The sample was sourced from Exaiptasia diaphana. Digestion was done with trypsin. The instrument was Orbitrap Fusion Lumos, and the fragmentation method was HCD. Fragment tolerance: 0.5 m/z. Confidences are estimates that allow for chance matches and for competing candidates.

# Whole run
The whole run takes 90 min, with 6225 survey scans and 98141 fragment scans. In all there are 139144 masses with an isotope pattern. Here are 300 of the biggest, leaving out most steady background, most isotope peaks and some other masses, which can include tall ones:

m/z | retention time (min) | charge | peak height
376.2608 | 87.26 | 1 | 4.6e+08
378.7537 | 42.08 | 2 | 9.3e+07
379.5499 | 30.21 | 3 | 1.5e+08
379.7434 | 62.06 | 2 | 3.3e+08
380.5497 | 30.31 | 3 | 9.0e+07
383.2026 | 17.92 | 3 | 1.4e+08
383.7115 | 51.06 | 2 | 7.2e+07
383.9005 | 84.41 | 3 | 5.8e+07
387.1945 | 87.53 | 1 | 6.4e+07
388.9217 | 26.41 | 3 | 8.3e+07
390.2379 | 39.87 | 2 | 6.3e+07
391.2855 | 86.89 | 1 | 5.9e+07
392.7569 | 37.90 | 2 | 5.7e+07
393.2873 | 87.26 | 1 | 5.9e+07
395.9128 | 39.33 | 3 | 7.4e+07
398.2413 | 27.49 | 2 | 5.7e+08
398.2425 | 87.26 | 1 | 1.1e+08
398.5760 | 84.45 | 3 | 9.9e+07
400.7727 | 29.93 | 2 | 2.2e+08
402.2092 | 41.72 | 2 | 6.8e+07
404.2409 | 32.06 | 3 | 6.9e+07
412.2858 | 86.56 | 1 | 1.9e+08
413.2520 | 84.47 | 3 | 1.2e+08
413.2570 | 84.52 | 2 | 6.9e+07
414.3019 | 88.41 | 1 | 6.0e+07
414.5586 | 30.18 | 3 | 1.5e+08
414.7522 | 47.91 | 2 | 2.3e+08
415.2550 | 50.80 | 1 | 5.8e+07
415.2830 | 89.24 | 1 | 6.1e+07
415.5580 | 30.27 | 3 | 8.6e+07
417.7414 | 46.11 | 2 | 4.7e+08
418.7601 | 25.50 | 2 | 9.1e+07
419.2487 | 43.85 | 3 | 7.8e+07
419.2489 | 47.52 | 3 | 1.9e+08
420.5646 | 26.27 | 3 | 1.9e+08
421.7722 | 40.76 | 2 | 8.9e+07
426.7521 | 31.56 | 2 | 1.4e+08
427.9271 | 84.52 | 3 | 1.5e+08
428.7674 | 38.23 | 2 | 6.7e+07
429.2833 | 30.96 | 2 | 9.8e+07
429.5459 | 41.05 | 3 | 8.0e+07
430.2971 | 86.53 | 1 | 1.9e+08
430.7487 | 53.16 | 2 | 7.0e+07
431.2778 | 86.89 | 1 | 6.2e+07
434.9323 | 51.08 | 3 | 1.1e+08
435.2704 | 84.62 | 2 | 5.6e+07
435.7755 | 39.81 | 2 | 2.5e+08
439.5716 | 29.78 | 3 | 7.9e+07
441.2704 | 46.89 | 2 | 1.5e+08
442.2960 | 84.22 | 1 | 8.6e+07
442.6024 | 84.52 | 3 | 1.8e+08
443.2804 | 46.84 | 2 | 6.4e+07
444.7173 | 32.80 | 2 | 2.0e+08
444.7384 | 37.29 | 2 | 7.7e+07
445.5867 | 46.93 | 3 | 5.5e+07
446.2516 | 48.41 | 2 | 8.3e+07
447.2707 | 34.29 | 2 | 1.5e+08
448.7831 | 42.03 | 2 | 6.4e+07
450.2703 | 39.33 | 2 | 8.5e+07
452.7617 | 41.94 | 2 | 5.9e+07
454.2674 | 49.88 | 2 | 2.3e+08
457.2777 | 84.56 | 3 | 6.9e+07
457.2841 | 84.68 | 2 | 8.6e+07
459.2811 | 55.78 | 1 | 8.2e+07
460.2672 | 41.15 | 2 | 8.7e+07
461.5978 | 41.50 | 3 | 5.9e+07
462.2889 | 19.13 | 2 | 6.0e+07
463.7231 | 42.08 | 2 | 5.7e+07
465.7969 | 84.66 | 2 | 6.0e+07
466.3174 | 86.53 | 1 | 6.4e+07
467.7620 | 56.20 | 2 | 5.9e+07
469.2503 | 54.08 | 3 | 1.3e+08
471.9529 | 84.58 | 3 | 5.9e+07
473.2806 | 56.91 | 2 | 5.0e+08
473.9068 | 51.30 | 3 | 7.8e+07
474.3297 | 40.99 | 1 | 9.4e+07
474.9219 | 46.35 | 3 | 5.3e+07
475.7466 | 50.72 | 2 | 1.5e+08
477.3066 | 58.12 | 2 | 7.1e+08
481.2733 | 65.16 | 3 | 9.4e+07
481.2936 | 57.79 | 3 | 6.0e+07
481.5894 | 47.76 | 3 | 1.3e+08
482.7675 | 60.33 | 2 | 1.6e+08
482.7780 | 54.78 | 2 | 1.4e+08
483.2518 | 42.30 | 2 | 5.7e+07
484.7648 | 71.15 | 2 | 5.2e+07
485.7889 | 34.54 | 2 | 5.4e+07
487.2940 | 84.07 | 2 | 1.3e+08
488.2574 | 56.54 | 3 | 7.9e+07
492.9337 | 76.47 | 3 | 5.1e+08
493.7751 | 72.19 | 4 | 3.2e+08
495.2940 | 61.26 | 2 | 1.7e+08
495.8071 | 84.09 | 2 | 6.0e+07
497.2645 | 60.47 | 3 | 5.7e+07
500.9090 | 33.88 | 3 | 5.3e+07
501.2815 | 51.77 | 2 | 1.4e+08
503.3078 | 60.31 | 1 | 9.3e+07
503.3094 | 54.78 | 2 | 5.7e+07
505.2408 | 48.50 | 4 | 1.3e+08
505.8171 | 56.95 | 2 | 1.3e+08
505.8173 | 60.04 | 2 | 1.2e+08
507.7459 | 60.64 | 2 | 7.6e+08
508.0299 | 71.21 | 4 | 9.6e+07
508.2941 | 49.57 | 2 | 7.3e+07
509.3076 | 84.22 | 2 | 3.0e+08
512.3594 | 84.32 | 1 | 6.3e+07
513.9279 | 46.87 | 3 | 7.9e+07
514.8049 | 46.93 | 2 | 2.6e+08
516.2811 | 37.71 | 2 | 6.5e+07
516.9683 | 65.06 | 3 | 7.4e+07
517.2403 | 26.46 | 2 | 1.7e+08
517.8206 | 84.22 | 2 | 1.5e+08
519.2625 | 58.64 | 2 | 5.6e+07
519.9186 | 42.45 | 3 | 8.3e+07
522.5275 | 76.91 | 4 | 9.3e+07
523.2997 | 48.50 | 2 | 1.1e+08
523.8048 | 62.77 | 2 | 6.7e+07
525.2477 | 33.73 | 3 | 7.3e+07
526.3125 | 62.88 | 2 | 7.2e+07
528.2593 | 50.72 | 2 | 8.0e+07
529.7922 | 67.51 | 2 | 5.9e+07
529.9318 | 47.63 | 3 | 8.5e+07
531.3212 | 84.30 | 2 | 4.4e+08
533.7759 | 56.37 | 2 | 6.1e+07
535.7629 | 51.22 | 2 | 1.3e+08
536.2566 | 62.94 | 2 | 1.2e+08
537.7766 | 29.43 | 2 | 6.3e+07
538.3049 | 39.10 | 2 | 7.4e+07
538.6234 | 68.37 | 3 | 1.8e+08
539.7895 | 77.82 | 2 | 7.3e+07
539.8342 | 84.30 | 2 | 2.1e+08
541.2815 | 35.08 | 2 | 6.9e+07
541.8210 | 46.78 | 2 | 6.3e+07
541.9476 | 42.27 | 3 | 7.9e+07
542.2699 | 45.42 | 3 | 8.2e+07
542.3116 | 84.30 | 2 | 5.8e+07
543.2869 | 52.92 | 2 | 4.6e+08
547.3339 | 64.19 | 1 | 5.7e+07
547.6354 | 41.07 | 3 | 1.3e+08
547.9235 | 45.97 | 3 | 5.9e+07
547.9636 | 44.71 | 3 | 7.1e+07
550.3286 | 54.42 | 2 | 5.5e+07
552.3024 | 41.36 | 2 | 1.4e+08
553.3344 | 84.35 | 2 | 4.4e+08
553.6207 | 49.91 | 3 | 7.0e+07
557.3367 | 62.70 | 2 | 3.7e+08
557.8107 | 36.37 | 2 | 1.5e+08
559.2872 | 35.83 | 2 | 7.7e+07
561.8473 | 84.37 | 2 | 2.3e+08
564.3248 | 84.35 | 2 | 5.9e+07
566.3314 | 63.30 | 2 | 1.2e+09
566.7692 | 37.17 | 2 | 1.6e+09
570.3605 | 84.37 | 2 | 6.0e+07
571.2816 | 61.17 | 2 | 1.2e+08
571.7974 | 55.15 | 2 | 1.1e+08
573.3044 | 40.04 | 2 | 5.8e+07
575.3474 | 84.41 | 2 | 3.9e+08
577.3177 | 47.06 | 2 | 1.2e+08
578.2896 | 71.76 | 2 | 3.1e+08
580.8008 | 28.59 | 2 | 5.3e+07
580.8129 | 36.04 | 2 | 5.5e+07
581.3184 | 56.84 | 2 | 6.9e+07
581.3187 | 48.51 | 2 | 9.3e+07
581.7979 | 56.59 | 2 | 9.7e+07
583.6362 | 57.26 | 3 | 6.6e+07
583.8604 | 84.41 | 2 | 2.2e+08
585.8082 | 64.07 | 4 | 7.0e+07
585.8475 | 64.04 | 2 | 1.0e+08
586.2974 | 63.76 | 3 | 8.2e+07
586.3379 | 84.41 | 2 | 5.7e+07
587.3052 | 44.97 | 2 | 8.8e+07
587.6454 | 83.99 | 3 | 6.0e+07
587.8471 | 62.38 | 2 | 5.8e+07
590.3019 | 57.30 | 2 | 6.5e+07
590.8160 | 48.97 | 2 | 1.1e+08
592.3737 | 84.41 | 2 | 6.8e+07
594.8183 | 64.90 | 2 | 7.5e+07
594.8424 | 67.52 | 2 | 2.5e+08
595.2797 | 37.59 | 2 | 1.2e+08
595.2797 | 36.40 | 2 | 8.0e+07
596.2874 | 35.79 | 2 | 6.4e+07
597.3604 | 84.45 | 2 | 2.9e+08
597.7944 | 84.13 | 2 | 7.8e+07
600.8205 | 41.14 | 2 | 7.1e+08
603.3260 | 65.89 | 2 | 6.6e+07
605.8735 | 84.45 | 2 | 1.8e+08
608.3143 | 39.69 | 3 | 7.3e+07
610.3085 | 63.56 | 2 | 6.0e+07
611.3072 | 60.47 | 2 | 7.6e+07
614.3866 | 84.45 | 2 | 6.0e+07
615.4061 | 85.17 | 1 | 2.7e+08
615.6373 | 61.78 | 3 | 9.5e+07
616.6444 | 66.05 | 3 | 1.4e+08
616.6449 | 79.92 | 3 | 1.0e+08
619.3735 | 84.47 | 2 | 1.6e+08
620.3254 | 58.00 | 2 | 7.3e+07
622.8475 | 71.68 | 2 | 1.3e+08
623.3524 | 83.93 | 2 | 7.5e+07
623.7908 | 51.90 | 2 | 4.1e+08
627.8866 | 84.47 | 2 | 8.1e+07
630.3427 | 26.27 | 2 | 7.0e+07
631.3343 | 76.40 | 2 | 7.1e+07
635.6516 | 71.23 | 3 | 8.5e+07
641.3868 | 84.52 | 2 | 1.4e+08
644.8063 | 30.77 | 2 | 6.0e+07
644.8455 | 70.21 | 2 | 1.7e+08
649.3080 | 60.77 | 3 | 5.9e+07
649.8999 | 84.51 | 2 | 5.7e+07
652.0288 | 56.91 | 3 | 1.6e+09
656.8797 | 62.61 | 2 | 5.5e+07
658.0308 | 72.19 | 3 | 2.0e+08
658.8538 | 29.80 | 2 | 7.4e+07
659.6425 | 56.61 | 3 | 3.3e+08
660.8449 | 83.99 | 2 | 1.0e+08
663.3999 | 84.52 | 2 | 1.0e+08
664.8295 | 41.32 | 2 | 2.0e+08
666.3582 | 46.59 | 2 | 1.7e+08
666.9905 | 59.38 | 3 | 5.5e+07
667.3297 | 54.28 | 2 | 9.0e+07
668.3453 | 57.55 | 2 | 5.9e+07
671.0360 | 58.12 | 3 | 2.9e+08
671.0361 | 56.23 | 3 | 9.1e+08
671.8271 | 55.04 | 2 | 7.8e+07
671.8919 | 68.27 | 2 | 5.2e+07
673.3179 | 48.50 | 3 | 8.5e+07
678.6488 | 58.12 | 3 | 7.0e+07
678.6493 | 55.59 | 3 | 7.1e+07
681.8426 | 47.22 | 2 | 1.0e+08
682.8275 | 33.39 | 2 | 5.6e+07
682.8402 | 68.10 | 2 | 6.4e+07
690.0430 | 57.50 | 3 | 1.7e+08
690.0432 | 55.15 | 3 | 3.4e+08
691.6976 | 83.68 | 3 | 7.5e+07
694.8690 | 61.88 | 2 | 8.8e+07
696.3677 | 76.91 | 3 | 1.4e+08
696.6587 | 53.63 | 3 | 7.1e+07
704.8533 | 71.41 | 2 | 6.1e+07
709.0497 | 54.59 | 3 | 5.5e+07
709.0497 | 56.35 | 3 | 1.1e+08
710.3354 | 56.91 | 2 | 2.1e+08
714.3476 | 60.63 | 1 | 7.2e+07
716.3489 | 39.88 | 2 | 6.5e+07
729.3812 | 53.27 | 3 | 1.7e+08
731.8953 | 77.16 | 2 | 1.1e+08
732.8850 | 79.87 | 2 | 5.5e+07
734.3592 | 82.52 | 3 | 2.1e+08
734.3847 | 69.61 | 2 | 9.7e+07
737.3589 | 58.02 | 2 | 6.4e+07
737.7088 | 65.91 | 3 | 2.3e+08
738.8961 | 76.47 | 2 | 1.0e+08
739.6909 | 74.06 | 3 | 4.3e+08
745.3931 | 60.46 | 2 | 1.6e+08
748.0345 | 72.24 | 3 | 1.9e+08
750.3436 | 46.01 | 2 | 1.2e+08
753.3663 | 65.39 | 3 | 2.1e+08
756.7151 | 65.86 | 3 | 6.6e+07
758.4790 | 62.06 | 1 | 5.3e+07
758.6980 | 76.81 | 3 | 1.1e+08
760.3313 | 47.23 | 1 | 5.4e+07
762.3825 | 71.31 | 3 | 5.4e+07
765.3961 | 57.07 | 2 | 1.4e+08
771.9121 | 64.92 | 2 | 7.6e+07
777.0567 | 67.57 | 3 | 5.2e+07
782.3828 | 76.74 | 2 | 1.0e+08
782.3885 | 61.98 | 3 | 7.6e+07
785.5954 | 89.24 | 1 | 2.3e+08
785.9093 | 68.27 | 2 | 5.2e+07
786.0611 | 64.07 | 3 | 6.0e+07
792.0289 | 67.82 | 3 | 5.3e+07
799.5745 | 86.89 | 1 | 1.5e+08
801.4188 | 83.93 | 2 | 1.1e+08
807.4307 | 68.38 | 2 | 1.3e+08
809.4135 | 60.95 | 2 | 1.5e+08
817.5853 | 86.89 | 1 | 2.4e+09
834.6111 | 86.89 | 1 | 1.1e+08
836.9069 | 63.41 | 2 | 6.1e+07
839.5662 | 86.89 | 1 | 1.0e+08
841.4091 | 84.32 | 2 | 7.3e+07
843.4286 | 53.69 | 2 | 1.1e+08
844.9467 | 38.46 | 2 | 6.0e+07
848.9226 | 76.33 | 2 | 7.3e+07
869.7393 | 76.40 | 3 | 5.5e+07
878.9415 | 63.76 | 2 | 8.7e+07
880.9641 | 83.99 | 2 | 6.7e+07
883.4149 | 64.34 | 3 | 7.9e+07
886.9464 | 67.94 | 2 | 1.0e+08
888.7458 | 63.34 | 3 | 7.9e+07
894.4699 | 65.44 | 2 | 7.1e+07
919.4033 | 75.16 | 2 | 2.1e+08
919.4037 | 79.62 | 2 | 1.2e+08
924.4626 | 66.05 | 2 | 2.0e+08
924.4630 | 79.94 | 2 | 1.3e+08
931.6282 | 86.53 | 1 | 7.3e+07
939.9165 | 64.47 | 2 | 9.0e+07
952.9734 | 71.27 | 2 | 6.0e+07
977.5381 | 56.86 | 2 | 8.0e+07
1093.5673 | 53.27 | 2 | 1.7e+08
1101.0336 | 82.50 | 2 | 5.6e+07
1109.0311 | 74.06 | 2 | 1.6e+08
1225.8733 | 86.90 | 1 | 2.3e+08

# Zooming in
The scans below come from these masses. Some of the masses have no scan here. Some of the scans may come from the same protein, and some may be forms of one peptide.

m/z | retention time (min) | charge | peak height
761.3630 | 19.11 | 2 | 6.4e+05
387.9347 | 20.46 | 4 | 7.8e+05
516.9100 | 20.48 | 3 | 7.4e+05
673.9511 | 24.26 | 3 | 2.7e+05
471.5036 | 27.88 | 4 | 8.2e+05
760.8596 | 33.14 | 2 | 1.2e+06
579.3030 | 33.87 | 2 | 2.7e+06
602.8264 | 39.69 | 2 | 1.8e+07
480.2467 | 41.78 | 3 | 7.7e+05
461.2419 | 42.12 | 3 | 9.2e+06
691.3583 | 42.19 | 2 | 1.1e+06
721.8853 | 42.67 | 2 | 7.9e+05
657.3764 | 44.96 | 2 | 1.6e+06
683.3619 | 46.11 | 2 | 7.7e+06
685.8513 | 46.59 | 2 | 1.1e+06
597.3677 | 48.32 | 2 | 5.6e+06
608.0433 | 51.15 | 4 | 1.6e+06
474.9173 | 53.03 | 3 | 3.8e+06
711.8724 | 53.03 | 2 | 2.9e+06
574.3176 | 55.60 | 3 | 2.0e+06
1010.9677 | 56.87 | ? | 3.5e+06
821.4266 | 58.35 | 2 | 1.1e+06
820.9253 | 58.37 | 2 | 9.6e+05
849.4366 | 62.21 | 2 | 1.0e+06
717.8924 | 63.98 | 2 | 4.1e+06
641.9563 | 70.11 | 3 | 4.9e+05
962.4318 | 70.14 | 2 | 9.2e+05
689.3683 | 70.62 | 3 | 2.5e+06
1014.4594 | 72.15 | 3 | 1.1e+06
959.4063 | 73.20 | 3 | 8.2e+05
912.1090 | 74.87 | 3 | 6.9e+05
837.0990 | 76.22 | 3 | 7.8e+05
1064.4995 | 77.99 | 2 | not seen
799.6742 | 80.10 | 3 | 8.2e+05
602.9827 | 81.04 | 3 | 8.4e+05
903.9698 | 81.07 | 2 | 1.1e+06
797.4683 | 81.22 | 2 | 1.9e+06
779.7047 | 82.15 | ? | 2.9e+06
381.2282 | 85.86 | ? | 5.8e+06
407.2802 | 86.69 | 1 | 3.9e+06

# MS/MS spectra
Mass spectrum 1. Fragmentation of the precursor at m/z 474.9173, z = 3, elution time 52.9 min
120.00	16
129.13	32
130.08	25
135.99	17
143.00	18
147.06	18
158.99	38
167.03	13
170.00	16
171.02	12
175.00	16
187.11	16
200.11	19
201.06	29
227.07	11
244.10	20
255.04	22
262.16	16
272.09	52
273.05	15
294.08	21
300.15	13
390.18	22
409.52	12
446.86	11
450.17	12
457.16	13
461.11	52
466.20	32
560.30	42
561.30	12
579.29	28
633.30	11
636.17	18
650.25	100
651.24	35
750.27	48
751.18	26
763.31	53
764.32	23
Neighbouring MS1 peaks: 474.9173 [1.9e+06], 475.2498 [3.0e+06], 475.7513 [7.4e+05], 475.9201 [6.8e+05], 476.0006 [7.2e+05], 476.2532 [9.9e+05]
What it could be:
- H(cam)VGDLGNIVAGADK | 55%
- (cam)-HVGDLGNIVAGADK | 10%
- HVGD(cam)LGNIVAGADK | 5%
The peaks do not settle the modification site.
From: Superoxide dismutase [Cu-Zn] (A0A913WXK9), if the peptide is right
Peaks accounted for, assuming the first: y1-H2O 129.13, y1 147.06, a1 or y3^2 167.03, y2-H2O 244.10, y2 262.16, b2 294.08, y4 390.18, y5 461.11, b4 466.20, y6 560.30, y6 M+1 561.30, b5 579.29, b6 636.17, b7 750.27, b7 M+1 751.18

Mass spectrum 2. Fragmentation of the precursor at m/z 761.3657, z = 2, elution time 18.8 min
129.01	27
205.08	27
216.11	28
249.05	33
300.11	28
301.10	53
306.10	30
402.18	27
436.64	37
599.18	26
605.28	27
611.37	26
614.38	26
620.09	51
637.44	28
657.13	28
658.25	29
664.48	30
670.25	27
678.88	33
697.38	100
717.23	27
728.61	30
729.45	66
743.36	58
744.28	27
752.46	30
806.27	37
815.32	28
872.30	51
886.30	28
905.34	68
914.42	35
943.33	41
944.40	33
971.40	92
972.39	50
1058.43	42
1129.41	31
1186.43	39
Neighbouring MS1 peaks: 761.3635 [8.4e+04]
What it could be:
- ATEDTVVADKNC(cam)AK | 60%
From: Proteasome subunit beta (A0A913XIX8), if the peptide is right
Peaks accounted for: y1-H2O 129.01, b6-H2O 599.18, y5 620.09, precursor-H2O^2 752.46, y7 806.27, y8 905.34

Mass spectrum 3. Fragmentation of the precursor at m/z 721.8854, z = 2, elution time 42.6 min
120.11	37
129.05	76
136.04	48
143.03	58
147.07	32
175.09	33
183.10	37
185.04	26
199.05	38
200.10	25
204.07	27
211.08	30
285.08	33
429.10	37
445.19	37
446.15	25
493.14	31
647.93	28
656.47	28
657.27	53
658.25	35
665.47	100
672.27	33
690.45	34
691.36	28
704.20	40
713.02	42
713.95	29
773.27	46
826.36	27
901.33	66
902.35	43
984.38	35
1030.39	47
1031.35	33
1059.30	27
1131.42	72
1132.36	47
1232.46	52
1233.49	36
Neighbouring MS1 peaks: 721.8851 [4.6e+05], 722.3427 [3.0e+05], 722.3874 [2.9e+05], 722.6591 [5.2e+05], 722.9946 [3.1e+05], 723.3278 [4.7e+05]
What it could be:
- LPTTEQTNLNVGR | 99%
From: Uncharacterized protein (A0A913X307)
Peaks accounted for: y1 175.09, a2 183.10, b2 211.08, y4 445.19, y12-H2O^2 656.47, y12^2 665.47, y6 672.27, precursor-H2O^2 713.02, y7 773.27, y8 901.33, y8 M+1 902.35, y9 1030.39, y9 M+1 1031.35, y10 1131.42, y10 M+1 1132.36, y11 1232.46, y11 M+1 1233.49

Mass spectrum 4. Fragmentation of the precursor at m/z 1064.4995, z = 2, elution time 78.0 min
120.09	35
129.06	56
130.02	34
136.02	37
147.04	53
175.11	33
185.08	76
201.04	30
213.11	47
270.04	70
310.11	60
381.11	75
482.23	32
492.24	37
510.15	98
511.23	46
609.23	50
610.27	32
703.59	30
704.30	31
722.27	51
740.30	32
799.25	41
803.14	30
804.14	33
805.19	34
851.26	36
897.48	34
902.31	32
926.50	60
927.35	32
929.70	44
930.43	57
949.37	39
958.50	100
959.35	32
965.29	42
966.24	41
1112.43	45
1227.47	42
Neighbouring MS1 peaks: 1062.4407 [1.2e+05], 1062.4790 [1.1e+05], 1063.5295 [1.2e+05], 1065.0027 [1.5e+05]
What it could be:
- LVGPDGSQM(ox)DFNELVEAYK | 99%
From: Uncharacterized protein (A0A913XYR4)
Peaks accounted for: Imm-F 120.09, y1-H2O 129.06, Imm-Y 136.02, y1 147.04, a2 185.08, b2 213.11, b3 270.04, y2 310.11, y3 381.11, b5 482.23, y4 510.15, y5 609.23, y6 722.27, y7 851.26, y17^2 958.50, y8 965.29, y9 1112.43, y10 1227.47

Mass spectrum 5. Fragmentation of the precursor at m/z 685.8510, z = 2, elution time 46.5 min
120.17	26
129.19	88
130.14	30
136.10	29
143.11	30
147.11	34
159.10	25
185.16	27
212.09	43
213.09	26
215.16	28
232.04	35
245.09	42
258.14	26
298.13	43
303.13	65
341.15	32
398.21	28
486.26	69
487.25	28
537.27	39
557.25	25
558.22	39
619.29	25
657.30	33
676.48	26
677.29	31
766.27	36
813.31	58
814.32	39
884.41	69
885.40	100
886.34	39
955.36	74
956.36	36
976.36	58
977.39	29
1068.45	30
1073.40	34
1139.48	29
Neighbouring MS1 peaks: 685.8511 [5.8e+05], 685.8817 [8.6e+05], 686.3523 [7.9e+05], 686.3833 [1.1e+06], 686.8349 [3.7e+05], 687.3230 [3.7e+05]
What it could be:
- AC(cam)ALAAGVVC(cam)GPPK | 99%
From: Uncharacterized protein (A0A913YHM7)
Peaks accounted for: y1 147.11, b2 232.04, b3 303.13, y3 341.15, y4 398.21, y5 or b6 558.22, y6 657.30, precursor-H2O^2 677.29, y8 813.31, y8 M+1 814.32, y9 884.41, y10 955.36, y10 M+1 956.36, y11 1068.45, y12 1139.48

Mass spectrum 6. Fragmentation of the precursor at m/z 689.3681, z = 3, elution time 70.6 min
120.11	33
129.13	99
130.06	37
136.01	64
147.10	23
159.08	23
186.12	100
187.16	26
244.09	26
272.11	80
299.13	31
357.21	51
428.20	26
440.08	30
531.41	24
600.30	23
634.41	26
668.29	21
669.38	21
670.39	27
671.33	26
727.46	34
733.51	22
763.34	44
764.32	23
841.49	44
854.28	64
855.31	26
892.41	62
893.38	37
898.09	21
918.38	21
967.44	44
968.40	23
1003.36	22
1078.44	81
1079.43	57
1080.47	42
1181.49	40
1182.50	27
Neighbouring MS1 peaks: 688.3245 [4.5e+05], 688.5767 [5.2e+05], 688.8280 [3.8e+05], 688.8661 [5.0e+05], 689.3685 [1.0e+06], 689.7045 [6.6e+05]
What it could be:
- VD(cam)ITDGQVTLLGEHSVIGR | 40%
- (cam)-VDITDGQVTLLGEHSVIGR | 30%
The peaks do not settle the modification site.
From: Superoxide dismutase [Cu-Zn] (A0A913WXK9), if the peptide is right
Peaks accounted for, assuming the first: a2 244.09, b2 272.11, a3 357.21, y6 668.29, y14^2 733.51, y16^2 841.49, y8 854.28, y8 M+1 855.31, y17^2 898.09, b17^2 918.38, y9 967.44, y9 M+1 968.40, y11 1181.49, y11 M+1 1182.50

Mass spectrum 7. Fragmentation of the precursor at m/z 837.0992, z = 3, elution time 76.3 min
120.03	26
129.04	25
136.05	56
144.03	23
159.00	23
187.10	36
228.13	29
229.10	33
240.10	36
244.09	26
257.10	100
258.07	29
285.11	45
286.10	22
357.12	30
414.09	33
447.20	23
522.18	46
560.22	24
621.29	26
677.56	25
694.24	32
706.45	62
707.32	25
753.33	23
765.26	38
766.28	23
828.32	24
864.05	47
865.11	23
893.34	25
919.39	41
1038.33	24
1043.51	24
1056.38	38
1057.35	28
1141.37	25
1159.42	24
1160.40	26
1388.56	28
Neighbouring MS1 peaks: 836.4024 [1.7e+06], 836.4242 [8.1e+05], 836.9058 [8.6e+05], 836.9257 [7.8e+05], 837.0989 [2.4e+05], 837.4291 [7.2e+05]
What it could be:
- IIDGSNNQEGIVLVYQATAPSYR isolated at M+1 | 90%
From: Uncharacterized protein (A0A913YHM7)
Peaks accounted for: Imm-Y 136.05, y8^2 447.20, y4 522.18, b12^2 621.29, b13^2 677.56, y6 694.24, y7 765.26, y7 M+1 766.28, y8 893.34, y9-H2O 1038.33, y9 1056.38, y9 M+1 1057.35, b11 or y21^2 1141.37

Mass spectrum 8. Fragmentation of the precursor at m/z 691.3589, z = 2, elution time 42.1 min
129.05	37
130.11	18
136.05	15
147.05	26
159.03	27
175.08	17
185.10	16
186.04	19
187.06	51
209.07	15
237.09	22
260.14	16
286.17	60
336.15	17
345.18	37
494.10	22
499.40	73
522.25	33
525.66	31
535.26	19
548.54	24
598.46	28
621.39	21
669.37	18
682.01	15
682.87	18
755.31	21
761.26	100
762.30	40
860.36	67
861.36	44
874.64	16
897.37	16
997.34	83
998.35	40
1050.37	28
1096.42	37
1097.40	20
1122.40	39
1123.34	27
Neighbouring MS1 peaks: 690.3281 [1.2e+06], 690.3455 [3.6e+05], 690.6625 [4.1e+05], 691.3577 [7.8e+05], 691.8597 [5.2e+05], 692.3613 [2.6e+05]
What it could be:
- SVVVHVGEDDLGR | 99%
From: Superoxide dismutase [Cu-Zn] (A0A913WXK9)
Peaks accounted for: a2 159.03, y1 175.08, b2 187.06, b3 286.17, y3 345.18, y9^2 499.40, b5 522.25, y11^2 598.46, b6 621.39, y7 761.26, y7 M+1 762.30, y8 860.36, y8 M+1 861.36, y9 997.34, y9 M+1 998.35, y10 1096.42, y10 M+1 1097.40

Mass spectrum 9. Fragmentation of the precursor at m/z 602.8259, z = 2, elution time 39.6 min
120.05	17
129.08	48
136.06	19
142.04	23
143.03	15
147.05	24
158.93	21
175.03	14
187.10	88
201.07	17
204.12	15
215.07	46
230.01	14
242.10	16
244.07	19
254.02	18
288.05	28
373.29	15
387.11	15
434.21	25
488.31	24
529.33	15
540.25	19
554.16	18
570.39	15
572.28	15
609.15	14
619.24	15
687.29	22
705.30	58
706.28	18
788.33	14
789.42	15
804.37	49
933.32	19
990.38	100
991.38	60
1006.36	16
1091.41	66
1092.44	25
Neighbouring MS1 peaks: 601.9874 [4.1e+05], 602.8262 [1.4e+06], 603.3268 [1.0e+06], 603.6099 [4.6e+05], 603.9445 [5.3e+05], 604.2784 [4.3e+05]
What it could be:
- ITGEVTGLTEGK | 99%
From: Superoxide dismutase [Cu-Zn] (A0A913WXK9)
Peaks accounted for: y1-H2O 129.08, y1 147.05, a2 187.10, y2 204.12, b2 215.07, a3 244.07, b3-H2O 254.02, y4 434.21, y5-H2O 529.33, y7-H2O 687.29, y7 705.30, y7 M+1 706.28, y8 804.37, y9 933.32, y10 990.38, y10 M+1 991.38, y11 1091.41, y11 M+1 1092.44

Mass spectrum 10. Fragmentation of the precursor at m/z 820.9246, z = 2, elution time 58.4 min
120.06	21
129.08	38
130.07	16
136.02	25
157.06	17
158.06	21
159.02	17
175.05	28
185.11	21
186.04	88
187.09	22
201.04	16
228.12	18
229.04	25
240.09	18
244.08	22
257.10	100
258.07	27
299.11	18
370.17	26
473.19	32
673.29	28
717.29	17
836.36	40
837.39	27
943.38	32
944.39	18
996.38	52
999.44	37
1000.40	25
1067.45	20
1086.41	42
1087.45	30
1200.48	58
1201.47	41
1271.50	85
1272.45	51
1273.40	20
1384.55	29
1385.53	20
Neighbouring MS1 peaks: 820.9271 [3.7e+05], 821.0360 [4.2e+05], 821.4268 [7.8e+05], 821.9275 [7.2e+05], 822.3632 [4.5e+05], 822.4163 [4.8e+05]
What it could be:
- NAAIANSYYTVAINR | 99%
From: Beta-ureidopropionase (A0A913YWW3)
Peaks accounted for: Imm-Y 136.02, y1-H2O 157.06, a2 or y1-NH3 158.06, y1 175.05, b2 186.04, a3 229.04, b3-NH3 240.09, b3 257.10, b4 370.17, y4 473.19, y6 673.29, y7 836.36, y7 M+1 837.39, y8 999.44, y8 M+1 1000.40, y9 1086.41, y9 M+1 1087.45, y10 1200.48, y10 M+1 1201.47, y11 1271.50, y11 M+1 1272.45, y12 1384.55, y12 M+1 1385.53

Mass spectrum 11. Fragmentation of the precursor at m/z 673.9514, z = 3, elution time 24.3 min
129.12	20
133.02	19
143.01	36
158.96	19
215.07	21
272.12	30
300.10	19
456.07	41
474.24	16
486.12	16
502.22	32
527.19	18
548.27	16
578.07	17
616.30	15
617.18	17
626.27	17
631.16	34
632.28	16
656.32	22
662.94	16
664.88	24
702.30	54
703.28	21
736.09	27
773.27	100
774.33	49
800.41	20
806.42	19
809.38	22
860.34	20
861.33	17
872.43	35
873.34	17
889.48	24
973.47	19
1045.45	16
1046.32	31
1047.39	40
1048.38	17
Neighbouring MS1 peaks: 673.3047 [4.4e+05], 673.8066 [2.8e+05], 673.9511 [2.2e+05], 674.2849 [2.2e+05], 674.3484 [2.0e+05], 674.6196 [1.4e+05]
What it could be:
- ELC(cam)EQQC(cam)EHNQGIC(cam)SK | 70%
From: Uncharacterized protein (A0A913X307), if the peptide is right
Peaks accounted for: y1-H2O 129.12, a2 215.07, y10^2 617.18, y15^3 631.16, b10^2 664.88, y13-H2O^2 800.41, y7 806.42, y13^2 809.38, y14^2 889.48

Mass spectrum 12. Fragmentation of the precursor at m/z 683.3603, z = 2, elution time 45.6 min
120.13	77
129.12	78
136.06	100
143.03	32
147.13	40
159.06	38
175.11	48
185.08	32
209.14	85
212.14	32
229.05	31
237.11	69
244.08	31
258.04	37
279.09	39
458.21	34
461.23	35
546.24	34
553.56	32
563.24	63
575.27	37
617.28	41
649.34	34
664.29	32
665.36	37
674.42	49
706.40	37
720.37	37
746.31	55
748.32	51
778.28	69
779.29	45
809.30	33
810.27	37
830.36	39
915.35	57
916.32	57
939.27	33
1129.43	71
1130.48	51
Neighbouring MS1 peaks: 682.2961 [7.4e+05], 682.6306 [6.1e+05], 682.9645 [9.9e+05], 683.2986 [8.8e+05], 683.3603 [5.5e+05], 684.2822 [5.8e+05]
What it could be:
- HVGDLGNIVAGADK | 60%
From: Superoxide dismutase [Cu-Zn] (A0A913WXK9), if the peptide is right
Peaks accounted for: y1-H2O 129.12, y1 147.13, a2 209.14, b2 237.11, y5 461.23, precursor-H2O^2 674.42, y12 1129.43, y12 M+1 1130.48

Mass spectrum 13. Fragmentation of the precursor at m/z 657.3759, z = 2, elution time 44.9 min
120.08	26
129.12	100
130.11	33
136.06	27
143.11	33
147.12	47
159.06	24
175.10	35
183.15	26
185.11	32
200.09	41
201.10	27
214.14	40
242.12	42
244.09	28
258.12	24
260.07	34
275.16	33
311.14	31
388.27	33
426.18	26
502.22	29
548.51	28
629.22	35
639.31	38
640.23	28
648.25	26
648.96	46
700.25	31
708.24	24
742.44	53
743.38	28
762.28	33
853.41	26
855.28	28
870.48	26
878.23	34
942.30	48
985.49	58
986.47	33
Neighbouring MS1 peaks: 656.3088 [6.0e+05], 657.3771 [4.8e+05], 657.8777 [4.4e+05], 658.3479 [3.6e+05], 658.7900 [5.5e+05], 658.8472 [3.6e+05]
What it could be:
- (ac)-GTQDQGALLLKK | 99%
From: E2 ubiquitin-conjugating enzyme (A0A913Y2P8)
Peaks accounted for: y1-H2O 129.12, y1 147.12, b2-H2O 183.15, b2 201.10, y2-NH3 258.12, y2 275.16, b3-H2O 311.14, y3 388.27, b4-H2O 426.18, y10-H2O^2 548.51, b6 629.22, precursor-H2O^2 648.25, b7 700.25, y7 742.44, y7 M+1 743.38, y8 870.48, y9 985.49, y9 M+1 986.47

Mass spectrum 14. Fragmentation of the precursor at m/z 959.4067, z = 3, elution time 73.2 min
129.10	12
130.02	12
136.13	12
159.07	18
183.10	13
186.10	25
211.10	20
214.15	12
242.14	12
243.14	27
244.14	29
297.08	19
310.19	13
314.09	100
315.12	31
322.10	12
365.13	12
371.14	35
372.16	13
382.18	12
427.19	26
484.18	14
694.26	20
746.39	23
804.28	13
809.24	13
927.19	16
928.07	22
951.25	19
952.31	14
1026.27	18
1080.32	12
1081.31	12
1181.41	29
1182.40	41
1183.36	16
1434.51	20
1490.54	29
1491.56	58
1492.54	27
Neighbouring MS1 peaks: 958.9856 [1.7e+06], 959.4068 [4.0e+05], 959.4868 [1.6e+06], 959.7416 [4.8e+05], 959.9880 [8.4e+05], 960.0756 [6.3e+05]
What it could be:
- LSQQNLIDC(cam)SWGYGNNGC(cam)DGGEEFR | 60%
From: Uncharacterized protein (A0A913Y5W4), if the peptide is right
Peaks accounted for: Imm-Y 136.13, Imm-W 159.07, b2-H2O 183.10, y2 322.10, y6 694.26, y7 809.24, y8-H2O 951.25, y8-H2O M+1 952.31, y9 1026.27

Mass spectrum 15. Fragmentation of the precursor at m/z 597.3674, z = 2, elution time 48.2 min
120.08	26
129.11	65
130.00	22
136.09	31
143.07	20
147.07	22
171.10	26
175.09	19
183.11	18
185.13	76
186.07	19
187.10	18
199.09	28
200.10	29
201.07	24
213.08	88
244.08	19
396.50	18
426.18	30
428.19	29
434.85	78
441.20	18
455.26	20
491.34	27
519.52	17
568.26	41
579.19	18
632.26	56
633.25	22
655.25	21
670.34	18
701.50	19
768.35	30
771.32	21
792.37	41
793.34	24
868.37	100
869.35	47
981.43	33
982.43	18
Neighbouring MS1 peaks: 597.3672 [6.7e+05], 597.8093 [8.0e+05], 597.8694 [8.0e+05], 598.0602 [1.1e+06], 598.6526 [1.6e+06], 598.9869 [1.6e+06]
What it could be:
- IVLPTNQPIAK | 98%
From: Beta-ureidopropionase (A0A913YWW3)
Peaks accounted for: y1-H2O 129.11, y1 147.07, a2 185.13, y2-H2O 200.10, b2 213.08, y4 428.19, y8^2 434.85, y9^2 491.34, y6 670.34, y7 771.32, y8 868.37, y8 M+1 869.35, y9 981.43, y9 M+1 982.43

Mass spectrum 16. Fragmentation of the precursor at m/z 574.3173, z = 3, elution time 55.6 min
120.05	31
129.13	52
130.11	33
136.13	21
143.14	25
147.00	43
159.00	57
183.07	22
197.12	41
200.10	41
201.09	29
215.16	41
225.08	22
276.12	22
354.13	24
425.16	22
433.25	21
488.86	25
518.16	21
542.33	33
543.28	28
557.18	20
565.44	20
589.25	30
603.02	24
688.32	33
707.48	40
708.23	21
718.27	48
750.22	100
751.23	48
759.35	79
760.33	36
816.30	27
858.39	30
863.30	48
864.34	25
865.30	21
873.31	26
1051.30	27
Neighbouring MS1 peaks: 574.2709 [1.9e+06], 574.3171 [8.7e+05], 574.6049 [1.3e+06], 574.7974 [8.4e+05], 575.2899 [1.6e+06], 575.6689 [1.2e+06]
What it could be:
- (cam)-HVGDLGNIVAGADKVAK | 20%
- HVGD(cam)LGNIVAGADKVAK | 10%
- H(cam)VGDLGNIVAGADKVAK | 5%
The peaks do not settle the modification site.
From: Superoxide dismutase [Cu-Zn] (A0A913WXK9), if the peptide is right
Peaks accounted for, assuming the first: y1 147.00, y3^2 159.00, y2-H2O 200.10, b2-H2O 276.12, y7 688.32, b7 750.22, b7 M+1 751.23, y8 759.35, y8 M+1 760.33, y9 858.39, b8 863.30, b8 M+1 864.34

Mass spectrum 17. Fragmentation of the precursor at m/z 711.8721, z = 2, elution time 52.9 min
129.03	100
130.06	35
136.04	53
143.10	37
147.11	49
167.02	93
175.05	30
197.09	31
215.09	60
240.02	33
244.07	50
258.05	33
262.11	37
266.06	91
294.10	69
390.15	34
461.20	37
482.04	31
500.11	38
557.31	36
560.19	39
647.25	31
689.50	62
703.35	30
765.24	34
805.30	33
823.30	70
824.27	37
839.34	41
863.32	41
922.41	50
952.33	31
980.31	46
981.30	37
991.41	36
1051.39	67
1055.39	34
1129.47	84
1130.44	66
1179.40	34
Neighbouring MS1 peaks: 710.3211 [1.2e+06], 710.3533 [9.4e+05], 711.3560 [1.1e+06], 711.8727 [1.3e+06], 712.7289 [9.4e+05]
What it could be:
- H(cam)VGDLGNIVAGADK | 30%
- (cam)-HVGDLGNIVAGADK | 5%
The peaks do not settle the modification site.
From: Superoxide dismutase [Cu-Zn] (A0A913WXK9), if the peptide is right
Peaks accounted for, assuming the first: y1-H2O 129.03, y1 147.11, a1 167.02, y2 262.11, a2 266.06, b2 294.10, y4 390.15, y5 461.20, y6 560.19, b8 863.32, y12 1129.47, y12 M+1 1130.44

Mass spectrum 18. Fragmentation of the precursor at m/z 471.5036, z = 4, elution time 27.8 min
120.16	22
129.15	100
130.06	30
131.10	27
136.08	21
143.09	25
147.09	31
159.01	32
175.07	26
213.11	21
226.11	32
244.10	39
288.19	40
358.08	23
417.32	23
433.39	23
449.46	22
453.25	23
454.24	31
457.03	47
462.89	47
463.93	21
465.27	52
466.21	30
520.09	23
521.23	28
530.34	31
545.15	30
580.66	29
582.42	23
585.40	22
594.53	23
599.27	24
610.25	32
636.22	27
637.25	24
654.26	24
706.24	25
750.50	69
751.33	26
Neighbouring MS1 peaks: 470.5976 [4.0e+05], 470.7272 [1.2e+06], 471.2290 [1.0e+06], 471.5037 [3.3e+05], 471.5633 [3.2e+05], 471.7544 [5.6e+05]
What it could be:
- TGPKPELTEEQKQEIR | 99%
From: EF-hand domain-containing protein (A0A913XLZ5)
Peaks accounted for: b2 159.01, y1 175.07, y2 288.19, y3 417.32, a5 453.25, y8-H2O^2 521.23, y8^2 530.34, y4 545.15, y9^2 580.66, b6 610.25, b7-NH3 706.24, y12^2 750.50

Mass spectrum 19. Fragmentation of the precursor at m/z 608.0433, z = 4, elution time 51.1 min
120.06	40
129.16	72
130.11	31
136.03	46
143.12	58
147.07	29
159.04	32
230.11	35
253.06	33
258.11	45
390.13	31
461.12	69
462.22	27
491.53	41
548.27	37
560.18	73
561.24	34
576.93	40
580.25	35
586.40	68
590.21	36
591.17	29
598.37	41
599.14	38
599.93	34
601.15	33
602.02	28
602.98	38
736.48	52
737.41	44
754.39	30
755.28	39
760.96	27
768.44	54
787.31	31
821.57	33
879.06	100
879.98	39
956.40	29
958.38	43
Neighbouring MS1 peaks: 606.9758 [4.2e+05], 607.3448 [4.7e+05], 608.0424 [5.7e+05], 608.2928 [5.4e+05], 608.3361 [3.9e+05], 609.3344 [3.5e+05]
What it could be:
- DHAGPEDADRHVGDLGNIVAGADK | 90%
From: Superoxide dismutase [Cu-Zn] (A0A913WXK9)
Peaks accounted for: y1-H2O 129.16, y1 147.07, b2 253.06, y4 390.13, y5 461.12, y5 M+1 462.22, y6 560.18, y6 M+1 561.24, b17^3 586.40, y8 787.31, b17^2 879.06

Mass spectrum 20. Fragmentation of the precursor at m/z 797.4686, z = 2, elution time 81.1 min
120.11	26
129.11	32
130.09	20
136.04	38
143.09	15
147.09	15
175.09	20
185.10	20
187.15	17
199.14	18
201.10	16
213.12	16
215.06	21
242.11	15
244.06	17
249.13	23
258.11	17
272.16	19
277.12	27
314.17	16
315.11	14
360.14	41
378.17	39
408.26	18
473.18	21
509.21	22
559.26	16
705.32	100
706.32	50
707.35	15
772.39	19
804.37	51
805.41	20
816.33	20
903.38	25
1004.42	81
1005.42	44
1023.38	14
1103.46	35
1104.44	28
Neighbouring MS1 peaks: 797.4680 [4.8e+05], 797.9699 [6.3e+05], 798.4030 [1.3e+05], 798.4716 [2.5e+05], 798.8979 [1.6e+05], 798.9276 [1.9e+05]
What it could be:
- LYTLVTVVPVTNFK | 99%
From: Large ribosomal subunit protein eL31 (A0A913YC51)
Peaks accounted for: Imm-F 120.11, y1-H2O 129.11, Imm-Y 136.04, y1 147.09, a2 249.13, b2 277.12, b3-H2O 360.14, b3 378.17, y3 408.26, b4-H2O 473.18, y4 509.21, y6 705.32, y6 M+1 706.32, b7-H2O 772.39, y7 804.37, y7 M+1 805.41, y8 903.38, y9 1004.42, y9 M+1 1005.42, y10 1103.46, y10 M+1 1104.44

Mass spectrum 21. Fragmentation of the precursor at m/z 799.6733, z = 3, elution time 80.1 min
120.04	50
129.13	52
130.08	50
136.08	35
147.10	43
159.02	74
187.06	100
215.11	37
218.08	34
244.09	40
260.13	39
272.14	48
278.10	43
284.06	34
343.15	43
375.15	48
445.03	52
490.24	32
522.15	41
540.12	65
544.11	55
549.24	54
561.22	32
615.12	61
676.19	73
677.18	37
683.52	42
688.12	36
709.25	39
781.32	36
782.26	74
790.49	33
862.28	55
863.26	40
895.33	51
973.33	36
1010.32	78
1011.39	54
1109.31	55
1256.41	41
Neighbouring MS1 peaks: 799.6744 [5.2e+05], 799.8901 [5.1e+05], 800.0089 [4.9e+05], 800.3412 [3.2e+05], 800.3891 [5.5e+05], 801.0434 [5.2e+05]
What it could be:
- EGLGESWGTVC(cam)DDQWDLDDAK isolated at M+1 | 90%
From: Uncharacterized protein (A0A913YHM7)
Peaks accounted for: y1-H2O 129.13, y1 147.10, Imm-W 159.02, b2 187.06, y2 218.08, a3 272.14, y5 561.22, y6 676.19, y6 M+1 677.18, y7 862.28

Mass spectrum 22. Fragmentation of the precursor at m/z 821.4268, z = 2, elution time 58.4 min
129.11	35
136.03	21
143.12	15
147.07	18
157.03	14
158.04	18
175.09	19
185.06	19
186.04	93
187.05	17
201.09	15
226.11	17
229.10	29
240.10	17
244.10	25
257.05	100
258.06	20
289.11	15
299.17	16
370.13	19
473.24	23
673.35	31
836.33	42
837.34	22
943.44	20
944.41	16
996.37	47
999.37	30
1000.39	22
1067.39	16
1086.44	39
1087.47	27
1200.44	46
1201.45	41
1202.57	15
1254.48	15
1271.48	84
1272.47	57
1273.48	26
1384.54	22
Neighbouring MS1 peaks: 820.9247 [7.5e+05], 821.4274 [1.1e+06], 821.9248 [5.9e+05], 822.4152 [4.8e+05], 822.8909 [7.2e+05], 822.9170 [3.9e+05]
What it could be:
- NAAIANSYYTVAINR isolated at M+1 | 99%
From: Beta-ureidopropionase (A0A913YWW3)
Peaks accounted for: Imm-Y 136.03, y1-H2O 157.03, a2 or y1-NH3 158.04, y1 175.09, b2 186.04, a3 229.10, b3-NH3 240.10, b3 257.05, y2 289.11, b4 370.13, y4 473.24, y6 673.35, y7 836.33, y7 M+1 837.34, y8 999.37, y8 M+1 1000.39, y9 1086.44, y9 M+1 1087.47, y10 1200.44, y10 M+1 1201.45, y11-NH3 1254.48, y11 1271.48, y11 M+1 1272.47, y12 1384.54

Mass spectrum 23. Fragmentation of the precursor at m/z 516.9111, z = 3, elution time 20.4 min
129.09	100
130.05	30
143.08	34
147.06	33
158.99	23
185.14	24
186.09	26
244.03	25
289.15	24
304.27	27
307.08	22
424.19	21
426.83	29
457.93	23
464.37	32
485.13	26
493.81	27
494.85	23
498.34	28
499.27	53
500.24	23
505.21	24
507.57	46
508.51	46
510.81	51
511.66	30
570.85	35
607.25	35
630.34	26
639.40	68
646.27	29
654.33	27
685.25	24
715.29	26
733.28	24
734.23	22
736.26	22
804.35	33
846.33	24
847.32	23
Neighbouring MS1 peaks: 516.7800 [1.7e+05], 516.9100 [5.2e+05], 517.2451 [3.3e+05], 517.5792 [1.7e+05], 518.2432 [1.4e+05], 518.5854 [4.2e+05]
What it could be:
- GTIHFEQEGDKC(cam)K | 99%
From: Superoxide dismutase [Cu-Zn] (A0A913WXK9)
Peaks accounted for: y1-H2O 129.09, y1 147.06, b2 158.99, a3 244.03, y2-H2O or y7^3 289.15, y5^2 304.27, y2 307.08, y10^3 426.83, y11^3 464.37, precursor-H2O^3 510.81, y9^2 570.85, y5 607.25, y10-H2O^2 630.34, y10^2 639.40, b6 685.25, y6 736.26

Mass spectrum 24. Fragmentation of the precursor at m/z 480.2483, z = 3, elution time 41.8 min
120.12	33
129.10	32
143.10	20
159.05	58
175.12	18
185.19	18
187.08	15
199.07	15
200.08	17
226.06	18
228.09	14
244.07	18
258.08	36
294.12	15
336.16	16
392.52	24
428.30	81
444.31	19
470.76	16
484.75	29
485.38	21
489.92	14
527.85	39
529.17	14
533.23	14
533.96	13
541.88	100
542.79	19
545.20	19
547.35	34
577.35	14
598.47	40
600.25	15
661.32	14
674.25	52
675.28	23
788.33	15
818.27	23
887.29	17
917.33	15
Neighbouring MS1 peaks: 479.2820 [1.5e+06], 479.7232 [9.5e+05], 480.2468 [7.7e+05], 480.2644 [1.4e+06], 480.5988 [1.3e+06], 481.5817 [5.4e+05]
What it could be:
- SVVVHVGED(cam)DLGR | 25%
- SVVVHVGE(cam)DDLGR | 25%
- SVVVHVGEDD(cam)LGR | 20%
The peaks do not settle the modification site.
From: Superoxide dismutase [Cu-Zn] (A0A913WXK9), if the peptide is right
Peaks accounted for, assuming the first: a2 159.05, y1 175.12, b2 187.08, a3 258.08, y9^2 527.85, y10^2 577.35, y7 818.27, y8 917.33

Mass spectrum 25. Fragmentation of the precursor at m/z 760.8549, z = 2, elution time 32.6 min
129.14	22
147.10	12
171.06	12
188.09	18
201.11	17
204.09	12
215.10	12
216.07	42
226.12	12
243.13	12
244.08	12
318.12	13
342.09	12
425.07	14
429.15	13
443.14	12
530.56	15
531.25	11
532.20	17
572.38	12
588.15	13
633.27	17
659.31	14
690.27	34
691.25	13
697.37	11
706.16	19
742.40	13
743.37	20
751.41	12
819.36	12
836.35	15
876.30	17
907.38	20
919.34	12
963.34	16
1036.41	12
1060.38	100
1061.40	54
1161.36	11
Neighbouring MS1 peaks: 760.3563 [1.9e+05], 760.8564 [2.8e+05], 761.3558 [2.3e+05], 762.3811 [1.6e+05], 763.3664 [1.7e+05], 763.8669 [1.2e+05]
What it could be:
- NTGSTPSWGTGPSGSK | 99%
From: Uncharacterized protein (A0A913Y8D5)
Peaks accounted for: y1 147.10, a2 188.09, b2 216.07, b4-H2O 342.09, b5-H2O 443.14, y6 532.20, y7 633.27, y8 690.27, y8 M+1 691.25, y9 876.30, y10 963.34, y11 1060.38, y11 M+1 1061.40, y12 1161.36

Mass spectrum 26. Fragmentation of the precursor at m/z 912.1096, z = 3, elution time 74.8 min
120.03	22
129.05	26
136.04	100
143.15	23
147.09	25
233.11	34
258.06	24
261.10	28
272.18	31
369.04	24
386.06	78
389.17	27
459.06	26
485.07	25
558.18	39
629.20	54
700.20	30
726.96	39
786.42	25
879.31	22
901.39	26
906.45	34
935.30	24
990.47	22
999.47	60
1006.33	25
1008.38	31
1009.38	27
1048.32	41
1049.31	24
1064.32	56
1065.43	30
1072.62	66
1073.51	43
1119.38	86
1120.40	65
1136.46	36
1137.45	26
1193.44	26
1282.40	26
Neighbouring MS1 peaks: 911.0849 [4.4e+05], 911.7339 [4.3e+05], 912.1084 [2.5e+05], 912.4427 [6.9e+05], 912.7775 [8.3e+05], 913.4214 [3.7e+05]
What it could be:
- IYIHEDYNAYPYQYDNDIALIK | 90%
From: Uncharacterized protein (A0A913Y8D5)
Peaks accounted for: y1-H2O 129.05, Imm-Y 136.04, y1 147.09, b6^2 386.06, y12^2 726.96, y7 786.42, y8 901.39, b8 1048.32, b8 M+1 1049.31, y9 1064.32, y9 M+1 1065.43, b9 1119.38, b9 M+1 1120.40, b10 1282.40

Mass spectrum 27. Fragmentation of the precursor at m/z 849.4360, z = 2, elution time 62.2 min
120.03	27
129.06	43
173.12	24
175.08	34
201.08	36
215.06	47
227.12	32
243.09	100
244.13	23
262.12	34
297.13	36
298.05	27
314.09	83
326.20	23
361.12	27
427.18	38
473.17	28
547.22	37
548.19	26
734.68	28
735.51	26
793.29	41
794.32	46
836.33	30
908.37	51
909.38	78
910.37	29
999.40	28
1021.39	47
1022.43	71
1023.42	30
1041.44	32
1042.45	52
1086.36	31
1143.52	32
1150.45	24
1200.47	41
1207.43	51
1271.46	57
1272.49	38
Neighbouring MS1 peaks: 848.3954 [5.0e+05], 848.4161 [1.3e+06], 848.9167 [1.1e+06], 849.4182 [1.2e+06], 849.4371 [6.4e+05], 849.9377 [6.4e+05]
Compared with scan 10, the neutral mass is about 57.02 Da heavier. Recurring here: that scan's y1, y4, y7, y8, y9, y10 and y11. Moved by the same mass: that scan's b2 to 243.09, b3 to 314.09, b4 to 427.18.
What it could be:
- (cam)-NAAIANSYYTVAINR | 70%
From: Beta-ureidopropionase (A0A913YWW3), if the peptide is right
Peaks accounted for: y1 175.08, a2 215.06, b2 243.09, b3-NH3 297.13, b3 314.09, b4 427.18, y4 473.17, y7 836.33, y8 999.40, y9 1086.36, y10 1200.47, y11 1271.46, y11 M+1 1272.49

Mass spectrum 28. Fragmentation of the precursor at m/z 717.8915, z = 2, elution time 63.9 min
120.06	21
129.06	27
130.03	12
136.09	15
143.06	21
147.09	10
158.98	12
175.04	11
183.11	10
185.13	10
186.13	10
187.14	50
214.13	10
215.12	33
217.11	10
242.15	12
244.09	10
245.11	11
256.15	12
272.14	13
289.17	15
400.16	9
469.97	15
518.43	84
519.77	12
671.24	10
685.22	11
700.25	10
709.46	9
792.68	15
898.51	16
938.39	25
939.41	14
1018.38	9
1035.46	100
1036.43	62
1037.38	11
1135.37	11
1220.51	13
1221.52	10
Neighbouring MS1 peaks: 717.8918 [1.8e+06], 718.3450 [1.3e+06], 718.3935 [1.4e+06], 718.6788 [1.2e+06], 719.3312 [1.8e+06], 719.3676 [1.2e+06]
What it could be:
- TLGQPPATAIFYR | 85%
From: Uncharacterized protein (A0A913YHM7)
Peaks accounted for: Imm-F 120.06, Imm-Y 136.09, y1 175.04, a2 187.14, b2 215.12, a3 244.09, b3 272.14, b4 400.16, y8^2 469.97, y9^2 518.43, y8 938.39, y8 M+1 939.41, y9-NH3 1018.38, y9 1035.46, y9 M+1 1036.43, y11 1220.51, y11 M+1 1221.52

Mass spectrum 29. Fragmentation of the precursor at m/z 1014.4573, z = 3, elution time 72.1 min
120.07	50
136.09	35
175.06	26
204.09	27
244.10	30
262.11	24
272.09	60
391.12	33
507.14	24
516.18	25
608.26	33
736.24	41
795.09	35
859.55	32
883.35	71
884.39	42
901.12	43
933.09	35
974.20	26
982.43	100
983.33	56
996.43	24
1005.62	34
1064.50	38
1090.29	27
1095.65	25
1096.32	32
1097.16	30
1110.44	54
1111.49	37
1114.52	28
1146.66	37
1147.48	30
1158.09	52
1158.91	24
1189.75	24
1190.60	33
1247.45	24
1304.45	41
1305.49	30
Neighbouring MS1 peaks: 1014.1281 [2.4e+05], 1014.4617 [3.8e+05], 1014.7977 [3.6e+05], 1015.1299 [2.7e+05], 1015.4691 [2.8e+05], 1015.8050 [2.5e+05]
What it could be:
- VGDFNESTYYM(ox)EGNLGHQVFQTQFGR isolated at M+1 | 95%
From: Beta-ureidopropionase (A0A913YWW3)
Peaks accounted for: Imm-F 120.07, Imm-Y 136.09, y1 175.06, a3 244.10, b3 272.09, y4 507.14, b5-NH3 516.18, y5 608.26, y6 736.24, y14^2 795.09, y15^2 859.55, y7 883.35, y7 M+1 884.39, y16^2 933.09, y8 982.43, y8 M+1 983.33, b9-NH3 996.43, y18^2 1096.32, y9 1110.44, y9 M+1 1111.49, y19^2 1146.66, y20^2 1189.75, y10 1247.45, y11 1304.45, y11 M+1 1305.49

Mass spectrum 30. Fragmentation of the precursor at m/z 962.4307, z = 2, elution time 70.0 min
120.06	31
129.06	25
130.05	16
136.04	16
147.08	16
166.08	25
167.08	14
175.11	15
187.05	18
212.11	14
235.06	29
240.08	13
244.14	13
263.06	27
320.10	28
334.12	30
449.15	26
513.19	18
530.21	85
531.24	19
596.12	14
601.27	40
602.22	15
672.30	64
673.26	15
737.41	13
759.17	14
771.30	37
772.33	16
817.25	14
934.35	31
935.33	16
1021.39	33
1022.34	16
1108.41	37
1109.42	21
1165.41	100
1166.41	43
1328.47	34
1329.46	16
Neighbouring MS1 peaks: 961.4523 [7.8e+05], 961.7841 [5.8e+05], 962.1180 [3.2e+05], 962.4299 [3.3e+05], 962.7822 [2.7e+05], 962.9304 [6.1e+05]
What it could be:
- DFGEFYGSSYVAAPNGSR | 99%
From: Beta-ureidopropionase (A0A913YWW3)
Peaks accounted for: Imm-F 120.06, Imm-Y 136.04, y1 175.11, a2 235.06, y2-H2O 244.14, b2 263.06, b3 320.10, b4 449.15, y5-NH3 513.19, y5 530.21, y5 M+1 531.24, b5 596.12, y6 601.27, y6 M+1 602.22, y7 672.30, y7 M+1 673.26, b6 759.17, y8 771.30, y8 M+1 772.33, y9 934.35, y9 M+1 935.33, y10 1021.39, y10 M+1 1022.34, y11 1108.41, y11 M+1 1109.42, y12 1165.41, y12 M+1 1166.41, y13 1328.47, y13 M+1 1329.46

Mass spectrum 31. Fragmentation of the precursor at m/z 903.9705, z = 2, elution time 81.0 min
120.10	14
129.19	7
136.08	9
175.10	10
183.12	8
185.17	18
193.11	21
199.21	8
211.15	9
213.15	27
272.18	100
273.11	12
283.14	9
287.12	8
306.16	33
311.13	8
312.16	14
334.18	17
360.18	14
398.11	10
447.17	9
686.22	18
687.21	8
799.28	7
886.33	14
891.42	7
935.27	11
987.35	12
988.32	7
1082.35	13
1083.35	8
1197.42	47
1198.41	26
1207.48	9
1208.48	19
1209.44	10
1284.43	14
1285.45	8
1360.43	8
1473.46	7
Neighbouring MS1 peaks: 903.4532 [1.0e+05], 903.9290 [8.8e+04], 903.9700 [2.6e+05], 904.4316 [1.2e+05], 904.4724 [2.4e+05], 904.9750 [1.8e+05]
What it could be:
- IVFYSPLTSLPDSDPR | 99%
From: Uncharacterized protein (A0A913YHM7)
Peaks accounted for: Imm-F 120.10, Imm-Y 136.08, y1 175.10, a2 185.17, b2 213.15, y2 272.18, b3 360.18, y6 686.22, y6 M+1 687.21, y7 799.28, y8 886.33, y9 987.35, y9 M+1 988.32, y10-H2O 1082.35, y10-H2O M+1 1083.35, y11 1197.42, y11 M+1 1198.41, y12 1284.43, y12 M+1 1285.45

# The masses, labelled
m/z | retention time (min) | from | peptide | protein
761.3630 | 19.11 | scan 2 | ATEDTVVADKNC(cam)AK (uncertain) | Proteasome subunit beta (A0A913XIX8), if the peptide is right
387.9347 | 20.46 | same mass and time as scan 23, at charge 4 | GTIHFEQEGDKC(cam)K | Superoxide dismutase [Cu-Zn] (A0A913WXK9)
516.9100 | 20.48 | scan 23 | GTIHFEQEGDKC(cam)K | Superoxide dismutase [Cu-Zn] (A0A913WXK9)
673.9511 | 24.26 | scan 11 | ELC(cam)EQQC(cam)EHNQGIC(cam)SK (uncertain) | Uncharacterized protein (A0A913X307), if the peptide is right
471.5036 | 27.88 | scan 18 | TGPKPELTEEQKQEIR | EF-hand domain-containing protein (A0A913XLZ5)
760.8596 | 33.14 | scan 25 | NTGSTPSWGTGPSGSK | Uncharacterized protein (A0A913Y8D5)
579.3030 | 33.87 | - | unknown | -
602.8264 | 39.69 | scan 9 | ITGEVTGLTEGK | Superoxide dismutase [Cu-Zn] (A0A913WXK9)
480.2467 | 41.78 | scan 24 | SVVVHVGED(cam)DLGR (only a guess) | Superoxide dismutase [Cu-Zn] (A0A913WXK9), if the peptide is right
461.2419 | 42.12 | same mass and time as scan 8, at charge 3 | SVVVHVGEDDLGR | Superoxide dismutase [Cu-Zn] (A0A913WXK9)
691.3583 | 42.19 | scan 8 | SVVVHVGEDDLGR | Superoxide dismutase [Cu-Zn] (A0A913WXK9)
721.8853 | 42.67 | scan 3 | LPTTEQTNLNVGR | Uncharacterized protein (A0A913X307)
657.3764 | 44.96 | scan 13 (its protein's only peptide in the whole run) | (ac)-GTQDQGALLLKK | E2 ubiquitin-conjugating enzyme (A0A913Y2P8) (rests on one peptide)
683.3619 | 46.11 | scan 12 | HVGDLGNIVAGADK (uncertain) | Superoxide dismutase [Cu-Zn] (A0A913WXK9), if the peptide is right
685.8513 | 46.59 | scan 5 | AC(cam)ALAAGVVC(cam)GPPK | Uncharacterized protein (A0A913YHM7)
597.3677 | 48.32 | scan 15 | IVLPTNQPIAK | Beta-ureidopropionase (A0A913YWW3)
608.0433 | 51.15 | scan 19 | DHAGPEDADRHVGDLGNIVAGADK | Superoxide dismutase [Cu-Zn] (A0A913WXK9)
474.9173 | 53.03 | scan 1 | H(cam)VGDLGNIVAGADK (uncertain) | Superoxide dismutase [Cu-Zn] (A0A913WXK9), if the peptide is right
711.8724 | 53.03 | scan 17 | H(cam)VGDLGNIVAGADK (only a guess) | Superoxide dismutase [Cu-Zn] (A0A913WXK9), if the peptide is right
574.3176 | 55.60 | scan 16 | (cam)-HVGDLGNIVAGADKVAK (only a guess) | Superoxide dismutase [Cu-Zn] (A0A913WXK9), if the peptide is right
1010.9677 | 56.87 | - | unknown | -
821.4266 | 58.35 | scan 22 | NAAIANSYYTVAINR isolated at M+1 | Beta-ureidopropionase (A0A913YWW3)
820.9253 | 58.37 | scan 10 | NAAIANSYYTVAINR | Beta-ureidopropionase (A0A913YWW3)
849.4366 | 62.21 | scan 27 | (cam)-NAAIANSYYTVAINR (uncertain) | Beta-ureidopropionase (A0A913YWW3), if the peptide is right
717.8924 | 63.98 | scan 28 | TLGQPPATAIFYR | Uncharacterized protein (A0A913YHM7)
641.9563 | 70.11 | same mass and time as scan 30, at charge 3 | DFGEFYGSSYVAAPNGSR | Beta-ureidopropionase (A0A913YWW3)
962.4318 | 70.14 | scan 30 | DFGEFYGSSYVAAPNGSR | Beta-ureidopropionase (A0A913YWW3)
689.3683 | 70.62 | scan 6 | VD(cam)ITDGQVTLLGEHSVIGR (only a guess) | Superoxide dismutase [Cu-Zn] (A0A913WXK9), if the peptide is right
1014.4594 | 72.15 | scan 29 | VGDFNESTYYM(ox)EGNLGHQVFQTQFGR isolated at M+1 | Beta-ureidopropionase (A0A913YWW3)
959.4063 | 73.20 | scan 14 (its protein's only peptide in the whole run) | LSQQNLIDC(cam)SWGYGNNGC(cam)DGGEEFR (uncertain) | Uncharacterized protein (A0A913Y5W4), if the peptide is right (rests on one peptide)
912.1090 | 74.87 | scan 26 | IYIHEDYNAYPYQYDNDIALIK | Uncharacterized protein (A0A913Y8D5)
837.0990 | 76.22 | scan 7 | IIDGSNNQEGIVLVYQATAPSYR isolated at M+1 | Uncharacterized protein (A0A913YHM7)
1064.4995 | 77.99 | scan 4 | LVGPDGSQM(ox)DFNELVEAYK | Uncharacterized protein (A0A913XYR4)
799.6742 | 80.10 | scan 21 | EGLGESWGTVC(cam)DDQWDLDDAK isolated at M+1 | Uncharacterized protein (A0A913YHM7)
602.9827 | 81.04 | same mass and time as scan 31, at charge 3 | IVFYSPLTSLPDSDPR | Uncharacterized protein (A0A913YHM7)
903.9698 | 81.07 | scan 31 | IVFYSPLTSLPDSDPR | Uncharacterized protein (A0A913YHM7)
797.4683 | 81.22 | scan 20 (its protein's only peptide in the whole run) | LYTLVTVVPVTNFK | Large ribosomal subunit protein eL31 (A0A913YC51) (rests on one peptide)
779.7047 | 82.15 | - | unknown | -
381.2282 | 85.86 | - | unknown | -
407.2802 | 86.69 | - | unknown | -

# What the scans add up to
- Scans 5, 7, 21, 28 and 31: 5 peptides of Uncharacterized protein (A0A913YHM7). These scans cover residues 17-37, 196-211, 1352-1374, 1714-1726 and 1765-1778 of its 2910 residues.
- Scans 8, 9, 19 and 23: 4 peptides of Superoxide dismutase [Cu-Zn] (A0A913WXK9). These scans cover residues 15-39, 67-90 and 113-125 of its 150 residues. Scans 1, 6, 12, 16, 17 and 24 may belong here too.
- Scans 10, 15, 22, 29 and 30: 4 peptides of Beta-ureidopropionase (A0A913YWW3). These scans cover residues 80-90, 201-226, 273-287 and 308-325 of its 384 residues. Scan 27 may belong here too.
- Scans 25 and 26: 2 peptides of Uncharacterized protein (A0A913Y8D5). These scans cover residues 51-66 and 292-313 of its 460 residues.